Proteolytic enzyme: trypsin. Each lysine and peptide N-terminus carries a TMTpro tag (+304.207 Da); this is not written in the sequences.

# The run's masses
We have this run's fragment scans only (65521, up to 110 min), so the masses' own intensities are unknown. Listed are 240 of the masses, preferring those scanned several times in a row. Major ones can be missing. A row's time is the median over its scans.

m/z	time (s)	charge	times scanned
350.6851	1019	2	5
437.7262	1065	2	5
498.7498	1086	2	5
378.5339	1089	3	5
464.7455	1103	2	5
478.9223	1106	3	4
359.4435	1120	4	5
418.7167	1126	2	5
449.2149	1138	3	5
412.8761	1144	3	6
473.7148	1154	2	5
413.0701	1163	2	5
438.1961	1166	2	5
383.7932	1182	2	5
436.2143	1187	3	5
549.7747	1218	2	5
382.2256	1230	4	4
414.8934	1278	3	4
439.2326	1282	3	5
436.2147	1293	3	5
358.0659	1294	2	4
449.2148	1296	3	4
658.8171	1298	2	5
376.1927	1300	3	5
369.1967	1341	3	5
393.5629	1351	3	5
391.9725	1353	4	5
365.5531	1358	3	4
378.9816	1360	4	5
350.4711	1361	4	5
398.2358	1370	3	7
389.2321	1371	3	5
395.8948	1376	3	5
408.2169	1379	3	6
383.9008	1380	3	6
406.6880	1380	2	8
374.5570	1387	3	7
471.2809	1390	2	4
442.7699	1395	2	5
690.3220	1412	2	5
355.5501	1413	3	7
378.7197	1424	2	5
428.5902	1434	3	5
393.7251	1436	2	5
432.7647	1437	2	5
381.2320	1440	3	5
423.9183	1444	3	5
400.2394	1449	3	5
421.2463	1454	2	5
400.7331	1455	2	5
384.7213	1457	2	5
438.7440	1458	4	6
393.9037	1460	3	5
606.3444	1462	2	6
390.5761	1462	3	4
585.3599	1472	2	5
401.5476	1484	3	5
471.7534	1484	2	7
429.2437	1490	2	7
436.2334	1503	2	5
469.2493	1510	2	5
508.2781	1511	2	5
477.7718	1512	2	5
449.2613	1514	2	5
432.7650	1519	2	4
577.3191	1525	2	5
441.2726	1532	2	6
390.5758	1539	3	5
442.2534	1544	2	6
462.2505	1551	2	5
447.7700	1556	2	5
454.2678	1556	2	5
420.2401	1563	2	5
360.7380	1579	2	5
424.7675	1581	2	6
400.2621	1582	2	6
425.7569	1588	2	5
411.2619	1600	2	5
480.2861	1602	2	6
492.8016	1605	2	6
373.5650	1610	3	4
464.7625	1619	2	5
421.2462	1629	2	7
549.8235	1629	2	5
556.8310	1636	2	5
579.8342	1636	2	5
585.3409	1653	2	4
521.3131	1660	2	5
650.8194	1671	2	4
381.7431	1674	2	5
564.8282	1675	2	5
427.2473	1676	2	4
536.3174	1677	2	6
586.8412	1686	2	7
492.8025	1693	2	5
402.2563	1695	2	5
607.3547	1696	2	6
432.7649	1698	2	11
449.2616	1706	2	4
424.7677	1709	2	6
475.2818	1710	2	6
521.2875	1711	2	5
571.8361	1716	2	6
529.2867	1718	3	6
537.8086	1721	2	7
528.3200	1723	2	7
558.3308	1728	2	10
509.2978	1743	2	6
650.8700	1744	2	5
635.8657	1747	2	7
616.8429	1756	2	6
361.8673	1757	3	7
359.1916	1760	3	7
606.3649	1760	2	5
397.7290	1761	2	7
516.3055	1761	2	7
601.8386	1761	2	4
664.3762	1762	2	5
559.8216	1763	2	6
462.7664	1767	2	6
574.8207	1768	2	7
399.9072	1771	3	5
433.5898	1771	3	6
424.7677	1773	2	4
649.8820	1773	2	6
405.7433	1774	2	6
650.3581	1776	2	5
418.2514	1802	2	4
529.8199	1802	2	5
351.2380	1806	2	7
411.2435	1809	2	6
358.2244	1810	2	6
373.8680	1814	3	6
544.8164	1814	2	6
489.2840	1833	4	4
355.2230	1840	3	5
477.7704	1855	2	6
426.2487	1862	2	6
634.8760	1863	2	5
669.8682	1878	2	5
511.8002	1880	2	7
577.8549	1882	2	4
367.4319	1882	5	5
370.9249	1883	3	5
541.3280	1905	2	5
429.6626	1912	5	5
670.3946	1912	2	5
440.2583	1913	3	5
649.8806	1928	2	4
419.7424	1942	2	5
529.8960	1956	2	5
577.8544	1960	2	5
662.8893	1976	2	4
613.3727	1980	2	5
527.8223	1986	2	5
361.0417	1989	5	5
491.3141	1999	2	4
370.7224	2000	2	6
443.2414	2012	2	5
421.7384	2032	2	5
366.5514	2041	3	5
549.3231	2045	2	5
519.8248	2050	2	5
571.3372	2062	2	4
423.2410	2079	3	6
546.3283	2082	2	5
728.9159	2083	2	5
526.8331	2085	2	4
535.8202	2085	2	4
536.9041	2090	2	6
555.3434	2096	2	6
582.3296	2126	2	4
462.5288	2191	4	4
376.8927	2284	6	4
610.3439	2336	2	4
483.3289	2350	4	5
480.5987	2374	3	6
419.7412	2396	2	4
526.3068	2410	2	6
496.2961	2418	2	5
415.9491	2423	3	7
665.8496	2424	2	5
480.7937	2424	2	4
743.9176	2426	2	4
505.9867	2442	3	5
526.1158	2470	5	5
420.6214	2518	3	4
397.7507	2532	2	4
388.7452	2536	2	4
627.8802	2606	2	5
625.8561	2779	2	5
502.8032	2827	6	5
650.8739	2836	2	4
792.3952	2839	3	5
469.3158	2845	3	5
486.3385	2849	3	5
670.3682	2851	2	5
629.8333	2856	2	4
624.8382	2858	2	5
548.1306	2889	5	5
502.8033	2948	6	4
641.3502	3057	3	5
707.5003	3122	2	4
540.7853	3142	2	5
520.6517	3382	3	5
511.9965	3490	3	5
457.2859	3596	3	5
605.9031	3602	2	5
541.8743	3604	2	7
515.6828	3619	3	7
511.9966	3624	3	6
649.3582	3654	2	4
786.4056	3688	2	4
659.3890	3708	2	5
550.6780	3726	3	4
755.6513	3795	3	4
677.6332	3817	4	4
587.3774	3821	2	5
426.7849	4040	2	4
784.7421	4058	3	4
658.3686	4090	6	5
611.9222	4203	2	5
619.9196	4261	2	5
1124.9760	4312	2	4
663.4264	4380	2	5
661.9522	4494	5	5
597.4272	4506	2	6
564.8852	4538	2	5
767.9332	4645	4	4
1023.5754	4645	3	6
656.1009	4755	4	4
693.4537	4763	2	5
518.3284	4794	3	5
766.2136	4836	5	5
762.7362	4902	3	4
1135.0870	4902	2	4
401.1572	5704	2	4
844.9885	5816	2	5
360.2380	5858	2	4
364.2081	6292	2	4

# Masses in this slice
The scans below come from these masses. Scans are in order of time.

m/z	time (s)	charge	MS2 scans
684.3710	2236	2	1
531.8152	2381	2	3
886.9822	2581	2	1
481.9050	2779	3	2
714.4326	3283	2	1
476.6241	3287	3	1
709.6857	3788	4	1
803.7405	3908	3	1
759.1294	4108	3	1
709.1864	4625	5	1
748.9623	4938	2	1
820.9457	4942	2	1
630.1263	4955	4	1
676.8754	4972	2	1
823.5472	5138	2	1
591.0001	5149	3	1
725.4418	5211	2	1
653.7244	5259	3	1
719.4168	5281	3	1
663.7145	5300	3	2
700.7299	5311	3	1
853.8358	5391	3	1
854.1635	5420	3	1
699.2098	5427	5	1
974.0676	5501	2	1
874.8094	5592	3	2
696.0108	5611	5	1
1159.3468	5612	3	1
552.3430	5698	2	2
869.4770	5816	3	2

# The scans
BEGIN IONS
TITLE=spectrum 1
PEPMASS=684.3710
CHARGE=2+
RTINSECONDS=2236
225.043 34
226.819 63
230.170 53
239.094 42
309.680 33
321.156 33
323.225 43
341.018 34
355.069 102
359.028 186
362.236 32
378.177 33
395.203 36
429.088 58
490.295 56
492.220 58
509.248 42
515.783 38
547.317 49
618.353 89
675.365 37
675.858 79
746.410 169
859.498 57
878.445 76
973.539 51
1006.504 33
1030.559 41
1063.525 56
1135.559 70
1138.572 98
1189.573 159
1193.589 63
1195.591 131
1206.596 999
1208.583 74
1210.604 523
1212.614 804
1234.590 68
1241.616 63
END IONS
Top hit: GQGAQLNGYR
Certainty: very strong
Ions assigned: 321.156 -> y2-NH3+; 362.236 -> b1+; 378.177 -> y3-NH3+; 395.203 -> y3+; 490.295 -> b2+; 492.220 -> y4-NH3+; 509.248 -> y4+; 547.317 -> b3+; 618.353 -> b4+; 675.365 -> parent-H2O++; 675.858 -> parent-NH3++; 746.410 -> b5+; 859.498 -> b6+; 878.445 -> y8+; 973.539 -> b7+; 1006.504 -> y9+; 1030.559 -> b8+

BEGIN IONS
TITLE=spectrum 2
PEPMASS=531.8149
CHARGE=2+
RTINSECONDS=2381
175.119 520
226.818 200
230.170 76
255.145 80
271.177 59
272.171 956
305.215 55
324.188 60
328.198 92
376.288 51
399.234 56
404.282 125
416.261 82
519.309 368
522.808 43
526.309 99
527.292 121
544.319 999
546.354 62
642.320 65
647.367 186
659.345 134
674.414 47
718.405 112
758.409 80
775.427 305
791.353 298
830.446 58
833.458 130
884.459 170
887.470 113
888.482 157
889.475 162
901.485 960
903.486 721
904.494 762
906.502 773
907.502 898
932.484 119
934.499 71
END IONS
Top hit: VDQAGLR
Certainty: very strong
Ions assigned: 175.119 -> y1+; 271.177 -> y2-NH3+; 305.215 -> tag ion; 328.198 -> y3-NH3+; 376.288 -> a1+; 399.234 -> y4-NH3+; 404.282 -> b1+; 416.261 -> y4+; 519.309 -> b2+; 522.808 -> parent-H2O++; 527.292 -> y5-NH3+; 544.319 -> y5+; 642.320 -> y6-NH3+; 647.367 -> b3+; 659.345 -> y6+; 718.405 -> b4+; 775.427 -> b5+

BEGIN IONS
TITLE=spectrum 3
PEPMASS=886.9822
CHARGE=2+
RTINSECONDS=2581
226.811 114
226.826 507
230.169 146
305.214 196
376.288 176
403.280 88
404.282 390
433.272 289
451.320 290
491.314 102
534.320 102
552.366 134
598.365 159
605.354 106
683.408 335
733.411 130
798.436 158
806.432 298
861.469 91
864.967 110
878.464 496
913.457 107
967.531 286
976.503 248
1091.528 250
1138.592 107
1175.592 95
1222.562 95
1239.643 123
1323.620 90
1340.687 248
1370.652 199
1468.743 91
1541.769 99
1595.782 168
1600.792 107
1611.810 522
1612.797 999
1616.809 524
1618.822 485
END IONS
Top hit: QTTGNPNSAPVNLR
Certainty: strong
Ions assigned: 305.214 -> tag ion; 433.272 -> b1+; 534.320 -> b2+; 598.365 -> y5+; 806.432 -> b5+; 878.464 -> parent-NH3++; 967.531 -> y9+; 1138.592 -> y11+; 1175.592 -> b9+; 1239.643 -> y12+; 1340.687 -> y13+; 1468.743 -> b12-NH3+

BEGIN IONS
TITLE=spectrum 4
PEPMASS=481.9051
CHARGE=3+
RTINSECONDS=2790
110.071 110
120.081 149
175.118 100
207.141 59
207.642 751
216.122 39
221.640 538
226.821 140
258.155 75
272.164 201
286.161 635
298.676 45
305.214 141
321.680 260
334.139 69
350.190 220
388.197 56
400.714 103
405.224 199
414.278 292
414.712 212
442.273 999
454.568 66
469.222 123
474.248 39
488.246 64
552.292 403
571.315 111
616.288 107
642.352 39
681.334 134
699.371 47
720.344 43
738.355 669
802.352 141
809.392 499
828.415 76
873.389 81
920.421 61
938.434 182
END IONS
Top hit: HEAGEFFM[+15.9949]R
Certainty: very strong
Ions assigned: 110.071 -> imm(H); 120.081 -> imm(F); 175.118 -> y1+; 221.640 -> b1++; 258.155 -> y2-CH4SO+; 286.161 -> b2++; 305.214 -> tag ion; 321.680 -> b3++; 334.139 -> internal-GEF; 350.190 -> b4++; 405.224 -> y3-CH4SO+; 414.278 -> a1+; 414.712 -> b5++; 442.273 -> b1+; 469.222 -> y3+; 488.246 -> b6++; 552.292 -> y4-CH4SO+; 571.315 -> b2+; 616.288 -> y4+; 642.352 -> b3+; 681.334 -> y5-CH4SO+; 699.371 -> b4+; 738.355 -> y6-CH4SO+; 802.352 -> y6+; 809.392 -> y7-CH4SO+; 828.415 -> b5+; 873.389 -> y7+; 938.434 -> y8-CH4SO+

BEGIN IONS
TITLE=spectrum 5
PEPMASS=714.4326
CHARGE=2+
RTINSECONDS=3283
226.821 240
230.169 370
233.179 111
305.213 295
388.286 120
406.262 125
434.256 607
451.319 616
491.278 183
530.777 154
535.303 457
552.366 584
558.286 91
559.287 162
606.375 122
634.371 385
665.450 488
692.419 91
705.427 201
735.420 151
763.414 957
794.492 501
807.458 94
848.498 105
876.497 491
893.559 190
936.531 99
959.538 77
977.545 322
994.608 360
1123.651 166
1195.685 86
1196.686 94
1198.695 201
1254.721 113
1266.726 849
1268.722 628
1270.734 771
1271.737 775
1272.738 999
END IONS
Top hit: ETVELTK
Certainty: very strong
Ions assigned: 305.213 -> tag ion; 406.262 -> a1+; 434.256 -> b1+; 451.319 -> y1+; 535.303 -> b2+; 552.366 -> y2+; 606.375 -> a3+; 634.371 -> b3+; 665.450 -> y3+; 705.427 -> parent-H2O++; 735.420 -> a4+; 763.414 -> b4+; 794.492 -> y4+; 848.498 -> a5+; 876.497 -> b5+; 893.559 -> y5+; 959.538 -> b6-H2O+; 977.545 -> b6+; 994.608 -> y6+

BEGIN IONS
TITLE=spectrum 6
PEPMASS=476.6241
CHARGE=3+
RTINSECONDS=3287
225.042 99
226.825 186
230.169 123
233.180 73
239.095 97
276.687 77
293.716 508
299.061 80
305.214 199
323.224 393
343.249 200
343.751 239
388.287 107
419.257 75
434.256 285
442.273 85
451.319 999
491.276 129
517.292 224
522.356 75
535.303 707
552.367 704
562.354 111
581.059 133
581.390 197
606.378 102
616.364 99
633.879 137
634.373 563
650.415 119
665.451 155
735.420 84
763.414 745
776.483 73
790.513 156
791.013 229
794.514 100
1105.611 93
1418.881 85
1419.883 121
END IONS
Same neutral mass as scan 5, in a different charge state and at about the same time. Shared peaks include that scan's b1+, b2+, b3+, b4+, y1+, y2+ and y3+.
Top hit: ETVELTK
Certainty: very strong
Ions assigned: 276.687 -> y2++; 305.214 -> tag ion; 434.256 -> b1+; 451.319 -> y1+; 517.292 -> b2-H2O+; 535.303 -> b2+; 552.367 -> y2+; 606.378 -> a3+; 616.364 -> b3-H2O+; 634.373 -> b3+; 665.451 -> y3+; 735.420 -> a4+; 763.414 -> b4+; 776.483 -> y4-H2O+

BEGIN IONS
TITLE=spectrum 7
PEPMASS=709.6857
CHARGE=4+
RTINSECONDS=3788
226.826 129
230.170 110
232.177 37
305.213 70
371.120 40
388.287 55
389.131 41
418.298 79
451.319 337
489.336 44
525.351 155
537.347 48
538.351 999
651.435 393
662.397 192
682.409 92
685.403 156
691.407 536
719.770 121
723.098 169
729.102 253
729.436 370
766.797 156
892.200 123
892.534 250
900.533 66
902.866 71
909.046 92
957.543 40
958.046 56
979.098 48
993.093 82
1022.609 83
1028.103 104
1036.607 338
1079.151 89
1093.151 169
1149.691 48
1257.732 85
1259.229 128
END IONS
Top hit: LAQKPATRPSASPASLLSK
Certainty: very strong
Ions assigned: 305.213 -> tag ion; 418.298 -> b1+; 451.319 -> y1+; 489.336 -> b2+; 525.351 -> b4++; 538.351 -> y2+; 651.435 -> y3+; 662.397 -> b14+++; 691.407 -> b15+++; 729.102 -> b16+++; 729.436 -> b16+++ isotope; 766.797 -> b17+++; 900.533 -> b12-NH3++; 909.046 -> b12++; 993.093 -> b14++; 1028.103 -> b15-NH3++; 1036.607 -> b15++; 1093.151 -> b16++; 1149.691 -> b17++

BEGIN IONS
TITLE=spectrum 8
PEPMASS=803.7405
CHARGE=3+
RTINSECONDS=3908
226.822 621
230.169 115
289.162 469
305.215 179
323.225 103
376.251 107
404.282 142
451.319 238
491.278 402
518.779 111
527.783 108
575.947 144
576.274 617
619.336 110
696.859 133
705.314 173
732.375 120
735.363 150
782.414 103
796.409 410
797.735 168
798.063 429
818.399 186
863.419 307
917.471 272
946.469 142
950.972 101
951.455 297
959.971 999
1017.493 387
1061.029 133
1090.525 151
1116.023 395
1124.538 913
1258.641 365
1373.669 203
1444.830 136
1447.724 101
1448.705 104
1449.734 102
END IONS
Top hit: ADQNFRDLQAQLEGTENR
Certainty: very strong
Ions assigned: 289.162 -> y2+; 305.215 -> tag ion; 376.251 -> b1+; 491.278 -> b2+; 518.779 -> b6++; 576.274 -> y5+; 619.336 -> b3+; 696.859 -> b9++; 705.314 -> y6+; 732.375 -> b10++; 796.409 -> b11++; 797.735 -> parent-H2O+++; 798.063 -> parent-NH3+++; 818.399 -> y7+; 863.419 -> b5-NH3+; 917.471 -> b13++; 946.469 -> y8+; 950.972 -> y16-H2O++; 951.455 -> y16-NH3++; 959.971 -> y16++; 1017.493 -> y9+; 1061.029 -> b16++; 1258.641 -> y11+; 1373.669 -> y12+

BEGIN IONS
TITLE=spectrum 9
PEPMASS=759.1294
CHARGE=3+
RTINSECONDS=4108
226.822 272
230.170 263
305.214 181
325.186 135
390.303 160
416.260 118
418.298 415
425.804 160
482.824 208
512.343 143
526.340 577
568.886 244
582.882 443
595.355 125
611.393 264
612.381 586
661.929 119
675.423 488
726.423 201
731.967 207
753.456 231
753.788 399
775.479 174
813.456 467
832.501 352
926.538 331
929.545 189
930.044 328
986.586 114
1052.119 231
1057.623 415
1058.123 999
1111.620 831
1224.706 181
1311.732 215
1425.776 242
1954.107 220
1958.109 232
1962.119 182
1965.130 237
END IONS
Top hit: IKNSIGQLSNPVQIR
Certainty: very strong
Ions assigned: 305.214 -> tag ion; 325.186 -> internal-PVQ; 390.303 -> a1+; 416.260 -> y3+; 418.298 -> b1+; 425.804 -> b2++; 482.824 -> b3++; 526.340 -> b4++; 582.882 -> b5++; 595.355 -> y5-NH3+; 611.393 -> b6++; 612.381 -> y5+; 675.423 -> b7++; 726.423 -> y6+; 731.967 -> b8++; 753.456 -> parent-NH3+++; 753.788 -> parent-NH3+++ isotope; 775.479 -> b9++; 813.456 -> y7+; 832.501 -> b10++; 926.538 -> y8+; 929.545 -> y14++; 930.044 -> y14++ isotope; 1111.620 -> y10+; 1224.706 -> y11+; 1311.732 -> y12+; 1425.776 -> y13+

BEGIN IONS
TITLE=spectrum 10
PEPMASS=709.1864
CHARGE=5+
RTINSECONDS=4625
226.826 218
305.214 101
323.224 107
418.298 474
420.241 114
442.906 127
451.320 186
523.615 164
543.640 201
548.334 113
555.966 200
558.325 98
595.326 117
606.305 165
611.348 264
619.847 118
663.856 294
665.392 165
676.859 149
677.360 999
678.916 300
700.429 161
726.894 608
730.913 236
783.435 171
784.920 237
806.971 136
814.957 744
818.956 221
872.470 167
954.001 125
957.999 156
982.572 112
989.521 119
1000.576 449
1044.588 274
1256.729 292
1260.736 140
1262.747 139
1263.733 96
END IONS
Top hit: NGEAEKDVIAYDPAMTLHELEKR
Certainty: strong
Ions assigned: 305.214 -> tag ion; 543.640 -> y11+++; 558.325 -> y6++; 665.392 -> y8++; 730.913 -> y9++; 814.957 -> y11++; 872.470 -> y12++; 954.001 -> y13++; 989.521 -> y14++

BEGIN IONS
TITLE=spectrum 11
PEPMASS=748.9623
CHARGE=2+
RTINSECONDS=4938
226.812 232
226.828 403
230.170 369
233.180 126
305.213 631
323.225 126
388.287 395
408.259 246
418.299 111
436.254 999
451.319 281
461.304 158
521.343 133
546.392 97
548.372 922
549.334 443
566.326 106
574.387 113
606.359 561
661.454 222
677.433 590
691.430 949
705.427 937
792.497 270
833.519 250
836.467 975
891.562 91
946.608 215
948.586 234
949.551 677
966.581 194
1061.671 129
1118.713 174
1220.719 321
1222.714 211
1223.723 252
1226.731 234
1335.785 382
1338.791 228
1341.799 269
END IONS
Top hit: MIGVMIKP
Certainty: very strong
Ions assigned: 305.213 -> tag ion; 408.259 -> a1+; 436.254 -> b1+; 521.343 -> a2+; 546.392 -> internal-IK; 548.372 -> y2+; 549.334 -> b2+; 606.359 -> b3+; 661.454 -> y3+; 677.433 -> a4+; 691.430 -> b7++; 705.427 -> b4+; 792.497 -> y4+; 836.467 -> b5+; 891.562 -> y5+; 948.586 -> y6+; 949.551 -> b6+; 1061.671 -> y7+

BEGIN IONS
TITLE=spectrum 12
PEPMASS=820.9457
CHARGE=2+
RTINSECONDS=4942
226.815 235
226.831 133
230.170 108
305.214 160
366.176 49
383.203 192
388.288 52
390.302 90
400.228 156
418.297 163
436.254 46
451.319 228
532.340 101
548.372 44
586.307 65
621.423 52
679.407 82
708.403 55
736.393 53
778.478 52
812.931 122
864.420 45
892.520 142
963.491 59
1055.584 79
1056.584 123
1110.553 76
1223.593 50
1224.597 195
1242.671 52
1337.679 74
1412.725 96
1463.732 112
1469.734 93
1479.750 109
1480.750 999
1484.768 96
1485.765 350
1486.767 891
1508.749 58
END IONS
Top hit: LNFVNYWPQR
Certainty: very strong
Ions assigned: 305.214 -> tag ion; 383.203 -> y3-NH3+; 390.302 -> a1+; 400.228 -> y3+; 418.297 -> b1+; 532.340 -> b2+; 586.307 -> y4+; 679.407 -> b3+; 778.478 -> b4+; 892.520 -> b5+; 1055.584 -> b6+; 1223.593 -> y9+

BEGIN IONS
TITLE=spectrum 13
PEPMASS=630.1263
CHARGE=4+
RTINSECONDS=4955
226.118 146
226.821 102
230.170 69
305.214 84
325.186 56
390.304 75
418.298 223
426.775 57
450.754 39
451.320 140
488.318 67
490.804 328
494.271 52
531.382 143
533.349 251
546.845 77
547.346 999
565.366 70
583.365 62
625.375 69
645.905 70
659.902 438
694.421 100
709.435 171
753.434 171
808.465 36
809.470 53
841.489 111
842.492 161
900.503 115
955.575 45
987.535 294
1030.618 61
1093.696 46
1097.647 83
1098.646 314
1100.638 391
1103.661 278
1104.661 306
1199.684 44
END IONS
Top hit: KDAGIPQVLSFGAHSLLR
Certainty: very strong
Ions assigned: 226.118 -> internal-PQ; 305.214 -> tag ion; 325.186 -> internal-PQV; 426.775 -> b2++; 450.754 -> y8++; 488.318 -> y4+; 490.804 -> b4++; 494.271 -> y9++; 547.346 -> b5++; 625.375 -> y5+; 659.902 -> b7++; 709.435 -> b8++; 753.434 -> y7+; 900.503 -> y8+; 987.535 -> y9+; 1199.684 -> y11+

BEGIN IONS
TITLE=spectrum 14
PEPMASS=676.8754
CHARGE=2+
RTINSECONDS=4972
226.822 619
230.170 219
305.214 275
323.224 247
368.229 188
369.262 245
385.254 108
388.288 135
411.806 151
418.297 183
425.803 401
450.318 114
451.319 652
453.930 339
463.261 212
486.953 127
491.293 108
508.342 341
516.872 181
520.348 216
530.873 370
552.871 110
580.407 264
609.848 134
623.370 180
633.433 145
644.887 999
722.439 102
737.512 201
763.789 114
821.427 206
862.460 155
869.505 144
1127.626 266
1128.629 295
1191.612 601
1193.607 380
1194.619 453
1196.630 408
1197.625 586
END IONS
Top hit: WMAQFPLR
Certainty: strong
Ions assigned: 305.214 -> tag ion; 368.229 -> y3-NH3+; 385.254 -> y3+; 491.293 -> b1+; 821.427 -> b4+; 862.460 -> y7+

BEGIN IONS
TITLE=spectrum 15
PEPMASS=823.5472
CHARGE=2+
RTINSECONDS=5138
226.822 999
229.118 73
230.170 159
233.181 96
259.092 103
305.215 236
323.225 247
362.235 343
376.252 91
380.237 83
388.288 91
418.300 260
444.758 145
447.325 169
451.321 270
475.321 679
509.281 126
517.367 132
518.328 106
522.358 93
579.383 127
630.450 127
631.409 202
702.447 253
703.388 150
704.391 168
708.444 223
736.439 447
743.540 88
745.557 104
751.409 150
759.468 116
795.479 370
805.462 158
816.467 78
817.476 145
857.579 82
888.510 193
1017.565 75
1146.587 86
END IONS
Top hit: IVIINPLGAK
Certainty: very strong
Ions assigned: 305.215 -> tag ion; 418.300 -> b1+; 451.321 -> y1+; 517.367 -> b2+; 522.358 -> y2+; 579.383 -> y3+; 630.450 -> b3+; 743.540 -> b4+; 857.579 -> b5+

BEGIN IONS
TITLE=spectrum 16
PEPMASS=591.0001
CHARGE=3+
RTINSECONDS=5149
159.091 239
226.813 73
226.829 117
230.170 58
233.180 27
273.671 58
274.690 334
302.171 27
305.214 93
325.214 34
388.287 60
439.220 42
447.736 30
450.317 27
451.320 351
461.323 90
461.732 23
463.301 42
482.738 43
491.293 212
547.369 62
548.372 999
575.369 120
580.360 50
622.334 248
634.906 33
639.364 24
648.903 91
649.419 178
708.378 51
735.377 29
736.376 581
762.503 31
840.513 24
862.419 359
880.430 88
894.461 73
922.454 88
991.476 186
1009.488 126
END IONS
Top hit: WMNWSLTPK
Certainty: very strong
Ions assigned: 159.091 -> imm(W); 274.690 -> y2++; 302.171 -> internal-SLT; 305.214 -> tag ion; 325.214 -> y3++; 451.320 -> y1+; 463.301 -> a1+; 491.293 -> b1+; 548.372 -> y2+; 622.334 -> b2+; 649.419 -> y3+; 708.378 -> a3+; 736.376 -> b3+; 762.503 -> y4+; 894.461 -> a4+; 922.454 -> b4+; 991.476 -> b5-H2O+; 1009.488 -> b5+

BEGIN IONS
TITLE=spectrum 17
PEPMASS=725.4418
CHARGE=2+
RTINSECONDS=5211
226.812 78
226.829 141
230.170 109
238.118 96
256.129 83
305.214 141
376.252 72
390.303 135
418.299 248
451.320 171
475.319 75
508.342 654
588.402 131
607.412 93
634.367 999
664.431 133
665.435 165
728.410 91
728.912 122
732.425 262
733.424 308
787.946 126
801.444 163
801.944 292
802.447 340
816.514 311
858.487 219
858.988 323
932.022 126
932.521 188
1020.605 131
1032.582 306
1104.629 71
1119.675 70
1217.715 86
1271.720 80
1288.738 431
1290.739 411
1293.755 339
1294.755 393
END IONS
Top hit: IGLIDFGVVGR
Certainty: very strong
Ions assigned: 305.214 -> tag ion; 390.303 -> a1+; 418.299 -> b1+; 475.319 -> b2+; 588.402 -> b3+; 634.367 -> y6+; 816.514 -> b5+; 1020.605 -> b7+; 1032.582 -> y10+; 1119.675 -> b8+

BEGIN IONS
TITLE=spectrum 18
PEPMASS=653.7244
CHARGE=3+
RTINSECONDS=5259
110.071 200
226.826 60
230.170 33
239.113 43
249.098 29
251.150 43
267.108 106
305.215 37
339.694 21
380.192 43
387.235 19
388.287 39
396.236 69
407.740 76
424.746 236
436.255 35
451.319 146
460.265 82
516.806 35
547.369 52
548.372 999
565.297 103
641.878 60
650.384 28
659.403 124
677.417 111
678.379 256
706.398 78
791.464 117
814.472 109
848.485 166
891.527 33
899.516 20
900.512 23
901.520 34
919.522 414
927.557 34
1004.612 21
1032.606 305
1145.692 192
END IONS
Top hit: MEIIGALLHEPK
Certainty: very strong
Ions assigned: 110.071 -> imm(H); 239.113 -> internal-HE-CO; 249.098 -> internal-HE-H2O; 251.150 -> internal-LH; 267.108 -> internal-HE; 305.215 -> tag ion; 380.192 -> internal-LHE; 407.740 -> y4++; 436.255 -> b1+; 451.319 -> y1+; 548.372 -> y2+; 565.297 -> b2+; 641.878 -> b9++; 650.384 -> a3+; 659.403 -> y3-H2O+; 677.417 -> y3+; 678.379 -> b3+; 706.398 -> b10++; 791.464 -> b4+; 814.472 -> y4+; 848.485 -> b5+; 891.527 -> a6+; 901.520 -> b6-H2O+; 919.522 -> b6+; 927.557 -> y5+; 1004.612 -> a7+; 1032.606 -> b7+; 1145.692 -> b8+

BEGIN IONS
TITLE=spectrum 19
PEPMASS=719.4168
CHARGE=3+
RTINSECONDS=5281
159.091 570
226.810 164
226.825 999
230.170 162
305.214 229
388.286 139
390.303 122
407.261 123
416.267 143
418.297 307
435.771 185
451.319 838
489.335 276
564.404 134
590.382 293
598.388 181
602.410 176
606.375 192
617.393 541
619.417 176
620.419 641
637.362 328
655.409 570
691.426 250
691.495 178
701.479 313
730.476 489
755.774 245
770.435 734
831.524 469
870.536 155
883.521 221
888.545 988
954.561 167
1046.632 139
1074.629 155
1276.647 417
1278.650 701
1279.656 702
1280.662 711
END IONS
Top hit: LAQLTGWQAIDGFK
Certainty: very strong
Ions assigned: 159.091 -> imm(W); 305.214 -> tag ion; 390.303 -> a1+; 418.297 -> b1+; 451.319 -> y1+; 489.335 -> b2+; 598.388 -> y2+; 617.393 -> b3+; 655.409 -> y3+; 730.476 -> b4+; 770.435 -> y4+; 831.524 -> b5+; 870.536 -> b6-H2O+; 883.521 -> y5+; 888.545 -> b6+; 954.561 -> y6+; 1046.632 -> a7+; 1074.629 -> b7+

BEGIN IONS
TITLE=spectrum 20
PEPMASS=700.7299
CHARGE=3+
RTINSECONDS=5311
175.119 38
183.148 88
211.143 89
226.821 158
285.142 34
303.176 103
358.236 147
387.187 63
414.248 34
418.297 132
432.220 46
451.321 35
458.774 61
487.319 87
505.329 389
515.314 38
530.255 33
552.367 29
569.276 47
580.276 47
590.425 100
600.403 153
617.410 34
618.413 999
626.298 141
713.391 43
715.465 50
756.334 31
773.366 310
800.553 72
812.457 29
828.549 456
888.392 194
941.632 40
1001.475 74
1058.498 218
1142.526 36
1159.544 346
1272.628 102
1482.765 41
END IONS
Top hit: LSIPLITGLDFGHEQR
Certainty: very strong
Ions assigned: 175.119 -> y1+; 183.148 -> internal-IP-CO; 211.143 -> internal-IP; 285.142 -> y4++; 303.176 -> y2+; 387.187 -> y6++; 418.297 -> b1+; 432.220 -> y3+; 487.319 -> b2-H2O+; 505.329 -> b2+; 569.276 -> y4+; 580.276 -> y10++; 600.403 -> b3-H2O+; 618.413 -> b3+; 626.298 -> y5+; 715.465 -> b4+; 756.334 -> y6-NH3+; 773.366 -> y6+; 800.553 -> a5+; 828.549 -> b5+; 888.392 -> y7+; 941.632 -> b6+; 1001.475 -> y8+; 1058.498 -> y9+; 1142.526 -> y10-NH3+; 1159.544 -> y10+; 1272.628 -> y11+; 1482.765 -> y13+

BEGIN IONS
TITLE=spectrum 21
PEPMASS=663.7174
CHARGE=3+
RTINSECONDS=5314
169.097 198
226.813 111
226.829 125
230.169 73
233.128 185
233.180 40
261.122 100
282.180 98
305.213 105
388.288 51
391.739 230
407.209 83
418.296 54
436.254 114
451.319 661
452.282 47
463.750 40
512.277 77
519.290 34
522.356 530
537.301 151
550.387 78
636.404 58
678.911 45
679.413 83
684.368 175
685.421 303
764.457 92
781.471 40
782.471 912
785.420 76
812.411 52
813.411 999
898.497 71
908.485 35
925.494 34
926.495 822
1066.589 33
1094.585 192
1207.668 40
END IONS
Top hit: MTFELPALPYAK
Certainty: very strong
Ions assigned: 169.097 -> internal-PA; 233.128 -> internal-PY-CO; 261.122 -> internal-PY; 282.180 -> internal-LPA; 305.213 -> tag ion; 391.739 -> y4++; 436.254 -> b1+; 451.319 -> y1+; 519.290 -> b2-H2O+; 522.356 -> y2+; 537.301 -> b2+; 684.368 -> b3+; 685.421 -> y3+; 764.457 -> y4-H2O+; 782.471 -> y4+; 785.420 -> a4+; 813.411 -> b4+; 898.497 -> a5+; 908.485 -> b5-H2O+; 926.495 -> b5+; 1066.589 -> a7+; 1094.585 -> b7+; 1207.668 -> b8+

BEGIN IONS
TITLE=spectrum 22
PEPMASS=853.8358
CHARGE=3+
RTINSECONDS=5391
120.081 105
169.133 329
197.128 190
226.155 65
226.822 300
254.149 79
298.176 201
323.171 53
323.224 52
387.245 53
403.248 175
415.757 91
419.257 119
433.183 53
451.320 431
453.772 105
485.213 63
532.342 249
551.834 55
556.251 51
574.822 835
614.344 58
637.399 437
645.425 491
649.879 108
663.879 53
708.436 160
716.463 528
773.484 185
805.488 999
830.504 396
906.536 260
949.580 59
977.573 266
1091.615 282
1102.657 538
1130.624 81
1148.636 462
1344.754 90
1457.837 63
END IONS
Top hit: NLLAGGFNGPVLPVTPAWK
Certainty: very strong
Ions assigned: 120.081 -> imm(F); 169.133 -> internal-PV-CO; 197.128 -> internal-PV; 254.149 -> internal-GPV; 298.176 -> internal-PVT; 403.248 -> y4++; 419.257 -> b1+; 451.320 -> y1+; 453.772 -> y5++; 532.342 -> b2+; 551.834 -> y7++; 637.399 -> y2+; 645.425 -> b3+; 708.436 -> y3+; 716.463 -> b4+; 773.484 -> b5+; 805.488 -> y4+; 830.504 -> b6+; 906.536 -> y5+; 949.580 -> a7+; 977.573 -> b7+; 1091.615 -> b8+; 1102.657 -> y7+; 1130.624 -> b9-H2O+; 1148.636 -> b9+; 1344.754 -> b11+; 1457.837 -> b12+

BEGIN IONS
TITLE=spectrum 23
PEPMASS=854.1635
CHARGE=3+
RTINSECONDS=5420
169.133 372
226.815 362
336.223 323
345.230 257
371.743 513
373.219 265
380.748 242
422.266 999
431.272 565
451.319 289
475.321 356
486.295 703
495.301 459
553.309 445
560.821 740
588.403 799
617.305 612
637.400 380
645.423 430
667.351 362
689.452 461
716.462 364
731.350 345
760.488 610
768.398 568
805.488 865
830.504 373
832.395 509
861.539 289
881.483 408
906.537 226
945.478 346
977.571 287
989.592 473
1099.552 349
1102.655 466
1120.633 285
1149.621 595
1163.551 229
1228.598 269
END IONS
Against scan 22, the neutral mass is about 0.98 Da heavier. Shared peaks include scan 22's b4+, b6+, b7+, y1+, y2+, y4+, y5+ and y7+. Moved by the same mass: scan 22's b9+ to 1149.621.
Top hit: NLLAGGFN[+0.9840]GPVLPVTPAWK
Certainty: strong
Ions assigned: 451.319 -> y1+; 637.400 -> y2+; 645.423 -> b3+; 716.462 -> b4+; 805.488 -> y4+; 830.504 -> b6+; 906.537 -> y5+; 977.571 -> b7+; 1102.655 -> y7+; 1149.621 -> b9+

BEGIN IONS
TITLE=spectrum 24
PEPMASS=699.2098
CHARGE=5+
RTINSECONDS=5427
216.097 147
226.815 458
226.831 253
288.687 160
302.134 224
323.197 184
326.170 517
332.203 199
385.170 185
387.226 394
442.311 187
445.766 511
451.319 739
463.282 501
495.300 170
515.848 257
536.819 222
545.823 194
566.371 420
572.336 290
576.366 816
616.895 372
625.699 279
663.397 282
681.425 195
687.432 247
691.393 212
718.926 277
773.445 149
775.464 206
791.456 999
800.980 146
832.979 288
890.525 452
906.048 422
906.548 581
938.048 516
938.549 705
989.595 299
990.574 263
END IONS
Top hit: SAISQVVTAETLLPIDLGM[+15.9949]TTFKK
Certainty: very strong
Ions assigned: 216.097 -> internal-SQ; 302.134 -> internal-TAE; 326.170 -> internal-PID; 442.311 -> y2++; 451.319 -> y1+; 463.282 -> b2+; 515.848 -> y3++; 566.371 -> y4++; 576.366 -> b3+; 616.895 -> y5++; 625.699 -> y11+++; 663.397 -> b4+; 681.425 -> internal-TFK; 718.926 -> y7++; 773.445 -> b5-H2O+; 775.464 -> y8++; 791.456 -> b5+; 800.980 -> y9-CH4SO++; 832.979 -> y9++; 890.525 -> b6+; 906.048 -> y11-CH4SO++; 906.548 -> y11-CH4SO++ isotope; 938.048 -> y11++; 938.549 -> y11++ isotope; 989.595 -> b7+

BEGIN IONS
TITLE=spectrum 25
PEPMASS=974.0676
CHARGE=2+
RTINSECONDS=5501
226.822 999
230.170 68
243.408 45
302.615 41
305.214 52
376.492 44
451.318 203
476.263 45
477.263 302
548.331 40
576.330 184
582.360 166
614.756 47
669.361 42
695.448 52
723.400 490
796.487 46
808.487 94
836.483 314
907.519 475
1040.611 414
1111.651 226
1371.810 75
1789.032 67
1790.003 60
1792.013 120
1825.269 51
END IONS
Top hit: GDVFIAPFTLMK
Certainty: very strong
Ions assigned: 305.214 -> tag ion; 451.318 -> y1+; 477.263 -> b2+; 548.331 -> a3+; 576.330 -> b3+; 582.360 -> y2+; 695.448 -> y3+; 723.400 -> b4+; 796.487 -> y4+; 808.487 -> a5+; 836.483 -> b5+; 907.519 -> b6+; 1040.611 -> y6+; 1111.651 -> y7+; 1371.810 -> y9+

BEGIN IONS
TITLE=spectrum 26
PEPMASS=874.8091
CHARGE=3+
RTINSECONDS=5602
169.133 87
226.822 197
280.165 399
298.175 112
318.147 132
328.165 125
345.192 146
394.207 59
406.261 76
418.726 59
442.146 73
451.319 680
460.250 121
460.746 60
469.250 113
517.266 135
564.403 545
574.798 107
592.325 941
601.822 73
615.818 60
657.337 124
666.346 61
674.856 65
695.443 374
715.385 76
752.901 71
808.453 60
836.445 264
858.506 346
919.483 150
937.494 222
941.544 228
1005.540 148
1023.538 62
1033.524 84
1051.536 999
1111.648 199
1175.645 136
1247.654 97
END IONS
Top hit: TGEPFTNPVTVGIM[+15.9949]YMLK
Certainty: very strong
Ions assigned: 280.165 -> internal-PVT-H2O; 298.175 -> internal-PVT; 318.147 -> internal-GIM[+15.9949]; 406.261 -> b1+; 442.146 -> internal-M[+15.9949]YM; 451.319 -> y1+; 564.403 -> y2+; 592.325 -> b3+; 695.443 -> y3+; 808.453 -> a5+; 836.445 -> b5+; 858.506 -> y4+; 919.483 -> b6-H2O+; 937.494 -> b6+; 941.544 -> y5-CH4SO+; 1005.540 -> y5+; 1023.538 -> a7+; 1033.524 -> b7-H2O+; 1051.536 -> b7+; 1111.648 -> y7-CH4SO+; 1175.645 -> y7+; 1247.654 -> b9+

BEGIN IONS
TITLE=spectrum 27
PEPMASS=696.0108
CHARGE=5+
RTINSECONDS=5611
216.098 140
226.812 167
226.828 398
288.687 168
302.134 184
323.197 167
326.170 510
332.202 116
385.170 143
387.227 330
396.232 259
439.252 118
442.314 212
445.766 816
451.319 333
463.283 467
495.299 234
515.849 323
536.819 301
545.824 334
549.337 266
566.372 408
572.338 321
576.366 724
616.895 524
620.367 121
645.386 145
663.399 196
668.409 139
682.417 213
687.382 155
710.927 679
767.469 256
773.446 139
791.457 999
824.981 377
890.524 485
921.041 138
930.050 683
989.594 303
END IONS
Relative to scan 24, the neutral mass is about 15.99 Da lighter. The peaks in common include scan 24's b5+, b6+, b7+, y1+, y2++, y3++, y4++ and y5++. Shifted by that mass, divided by the ion's charge: scan 24's y7++ to 710.927, y8++ to 767.469, y9++ to 824.981, y11++ to 930.050, y11+++ to 620.367.
Top hit: SAISQVVTAETLLPIDLGMTTFKK
Certainty: very strong
Ions assigned: 216.098 -> internal-SQ; 302.134 -> internal-TAE; 326.170 -> internal-PID; 439.252 -> internal-LPID; 442.314 -> y2++; 451.319 -> y1+; 463.283 -> b2+; 515.849 -> y3++; 566.372 -> y4++; 576.366 -> b3+; 616.895 -> y5++; 620.367 -> y11+++; 645.386 -> b4-H2O+; 663.399 -> b4+; 682.417 -> y6++; 710.927 -> y7++; 767.469 -> y8++; 773.446 -> b5-H2O+; 791.457 -> b5+; 824.981 -> y9++; 890.524 -> b6+; 921.041 -> y11-H2O++; 930.050 -> y11++; 989.594 -> b7+

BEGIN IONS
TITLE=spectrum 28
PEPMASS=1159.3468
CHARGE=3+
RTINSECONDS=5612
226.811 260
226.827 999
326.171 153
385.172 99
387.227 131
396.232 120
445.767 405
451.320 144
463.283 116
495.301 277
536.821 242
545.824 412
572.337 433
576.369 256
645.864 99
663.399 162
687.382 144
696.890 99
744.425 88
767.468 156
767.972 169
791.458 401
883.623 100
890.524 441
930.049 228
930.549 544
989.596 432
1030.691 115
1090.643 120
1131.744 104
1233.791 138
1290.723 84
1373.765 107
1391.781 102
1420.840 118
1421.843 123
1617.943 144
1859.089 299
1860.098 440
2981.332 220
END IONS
The same neutral mass as scan 27, at another charge and at about the same time. Recurring here: scan 27's b3+, b4+, b5+, b6+, b7+, y1+, y8++ and y11++.
Top hit: SAISQVVTAETLLPIDLGMTTFKK
Certainty: very strong
Ions assigned: 326.171 -> internal-PID; 451.320 -> y1+; 463.283 -> b2+; 576.369 -> b3+; 663.399 -> b4+; 767.468 -> y8++; 767.972 -> y8++ isotope; 791.458 -> b5+; 883.623 -> y2+; 890.524 -> b6+; 930.049 -> y11++; 989.596 -> b7+; 1030.691 -> y3+; 1090.643 -> b8+; 1131.744 -> y4+; 1290.723 -> b10+; 1373.765 -> b11-H2O+; 1391.781 -> b11+; 1420.840 -> y7+; 1421.843 -> y7+ isotope; 1617.943 -> b13+; 1859.089 -> y11+; 1860.098 -> y11+ isotope

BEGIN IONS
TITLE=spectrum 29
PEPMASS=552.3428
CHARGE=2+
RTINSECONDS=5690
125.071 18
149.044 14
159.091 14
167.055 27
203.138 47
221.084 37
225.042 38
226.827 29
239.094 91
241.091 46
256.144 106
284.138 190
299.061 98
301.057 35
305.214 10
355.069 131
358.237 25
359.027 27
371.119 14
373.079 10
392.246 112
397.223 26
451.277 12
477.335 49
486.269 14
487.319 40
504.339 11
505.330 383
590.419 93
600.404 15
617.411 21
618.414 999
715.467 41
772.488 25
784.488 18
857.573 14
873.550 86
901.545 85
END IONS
Top hit: SLLPWLA
Certainty: weak
Other contenders: SILPWIA (very weak)
Mass alone cannot separate the I and L versions.
Ions assigned, taking the likeliest candidate: 159.091 -> imm(W); 203.138 -> y2+; 256.144 -> internal-PW-CO; 284.138 -> internal-PW; 305.214 -> tag ion; 392.246 -> b1+; 397.223 -> internal-LPW; 477.335 -> a2+; 486.269 -> y4+; 487.319 -> b2-H2O+; 505.330 -> b2+; 590.419 -> a3+; 600.404 -> b3-H2O+; 618.414 -> b3+; 715.467 -> b4+; 873.550 -> a5+; 901.545 -> b5+

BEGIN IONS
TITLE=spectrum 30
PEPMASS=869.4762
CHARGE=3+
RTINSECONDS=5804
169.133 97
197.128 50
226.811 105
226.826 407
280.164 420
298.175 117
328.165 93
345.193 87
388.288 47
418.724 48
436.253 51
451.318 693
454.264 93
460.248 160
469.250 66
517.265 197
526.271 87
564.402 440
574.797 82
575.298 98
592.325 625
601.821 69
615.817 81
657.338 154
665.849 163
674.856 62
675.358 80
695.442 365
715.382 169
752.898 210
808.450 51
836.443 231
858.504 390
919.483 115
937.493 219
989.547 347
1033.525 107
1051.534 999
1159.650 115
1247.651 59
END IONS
Relative to scan 26, this peptide measures about 16.00 Da lighter. Recurring here: scan 26's b5+, b6+, b7+, b9+, y1+, y2+, y3+ and y4+. Shifted by that mass: scan 26's y5+ to 989.547, y7+ to 1159.650.
Top hit: TGEPFTNPVTVGIMYMLK
Certainty: very strong
Ions assigned: 169.133 -> internal-PV-CO; 197.128 -> internal-PV; 280.164 -> internal-PVT-H2O; 298.175 -> internal-PVT; 451.318 -> y1+; 454.264 -> internal-PVTVG; 564.402 -> y2+; 592.325 -> b3+; 695.442 -> y3+; 715.382 -> y16+++; 808.450 -> a5+; 836.443 -> b5+; 858.504 -> y4+; 919.483 -> b6-H2O+; 937.493 -> b6+; 989.547 -> y5+; 1033.525 -> b7-H2O+; 1051.534 -> b7+; 1159.650 -> y7+; 1247.651 -> b9+

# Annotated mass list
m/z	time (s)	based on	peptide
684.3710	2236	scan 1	GQGAQLNGYR
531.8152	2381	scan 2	VDQAGLR
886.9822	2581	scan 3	QTTGNPNSAPVNLR
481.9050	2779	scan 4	HEAGEFFM[+15.9949]R
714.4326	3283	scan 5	ETVELTK
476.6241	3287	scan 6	ETVELTK
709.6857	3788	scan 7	LAQKPATRPSASPASLLSK
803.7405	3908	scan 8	ADQNFRDLQAQLEGTENR
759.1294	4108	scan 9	IKNSIGQLSNPVQIR
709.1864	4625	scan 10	NGEAEKDVIAYDPAMTLHELEKR
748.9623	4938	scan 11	MIGVMIKP
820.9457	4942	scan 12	LNFVNYWPQR
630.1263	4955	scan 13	KDAGIPQVLSFGAHSLLR
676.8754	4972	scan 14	WMAQFPLR
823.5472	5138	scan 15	IVIINPLGAK
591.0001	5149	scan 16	WMNWSLTPK
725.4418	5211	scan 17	IGLIDFGVVGR
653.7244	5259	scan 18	MEIIGALLHEPK
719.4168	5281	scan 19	LAQLTGWQAIDGFK
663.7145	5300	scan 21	MTFELPALPYAK
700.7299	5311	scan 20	LSIPLITGLDFGHEQR
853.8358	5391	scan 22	NLLAGGFNGPVLPVTPAWK
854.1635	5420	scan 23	NLLAGGFN[+0.9840]GPVLPVTPAWK
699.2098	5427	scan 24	SAISQVVTAETLLPIDLGM[+15.9949]TTFKK
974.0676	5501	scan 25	GDVFIAPFTLMK
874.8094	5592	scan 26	TGEPFTNPVTVGIM[+15.9949]YMLK
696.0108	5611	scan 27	SAISQVVTAETLLPIDLGMTTFKK
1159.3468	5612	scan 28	SAISQVVTAETLLPIDLGMTTFKK
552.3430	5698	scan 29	SLLPWLA (uncertain)
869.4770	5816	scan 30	TGEPFTNPVTVGIMYMLK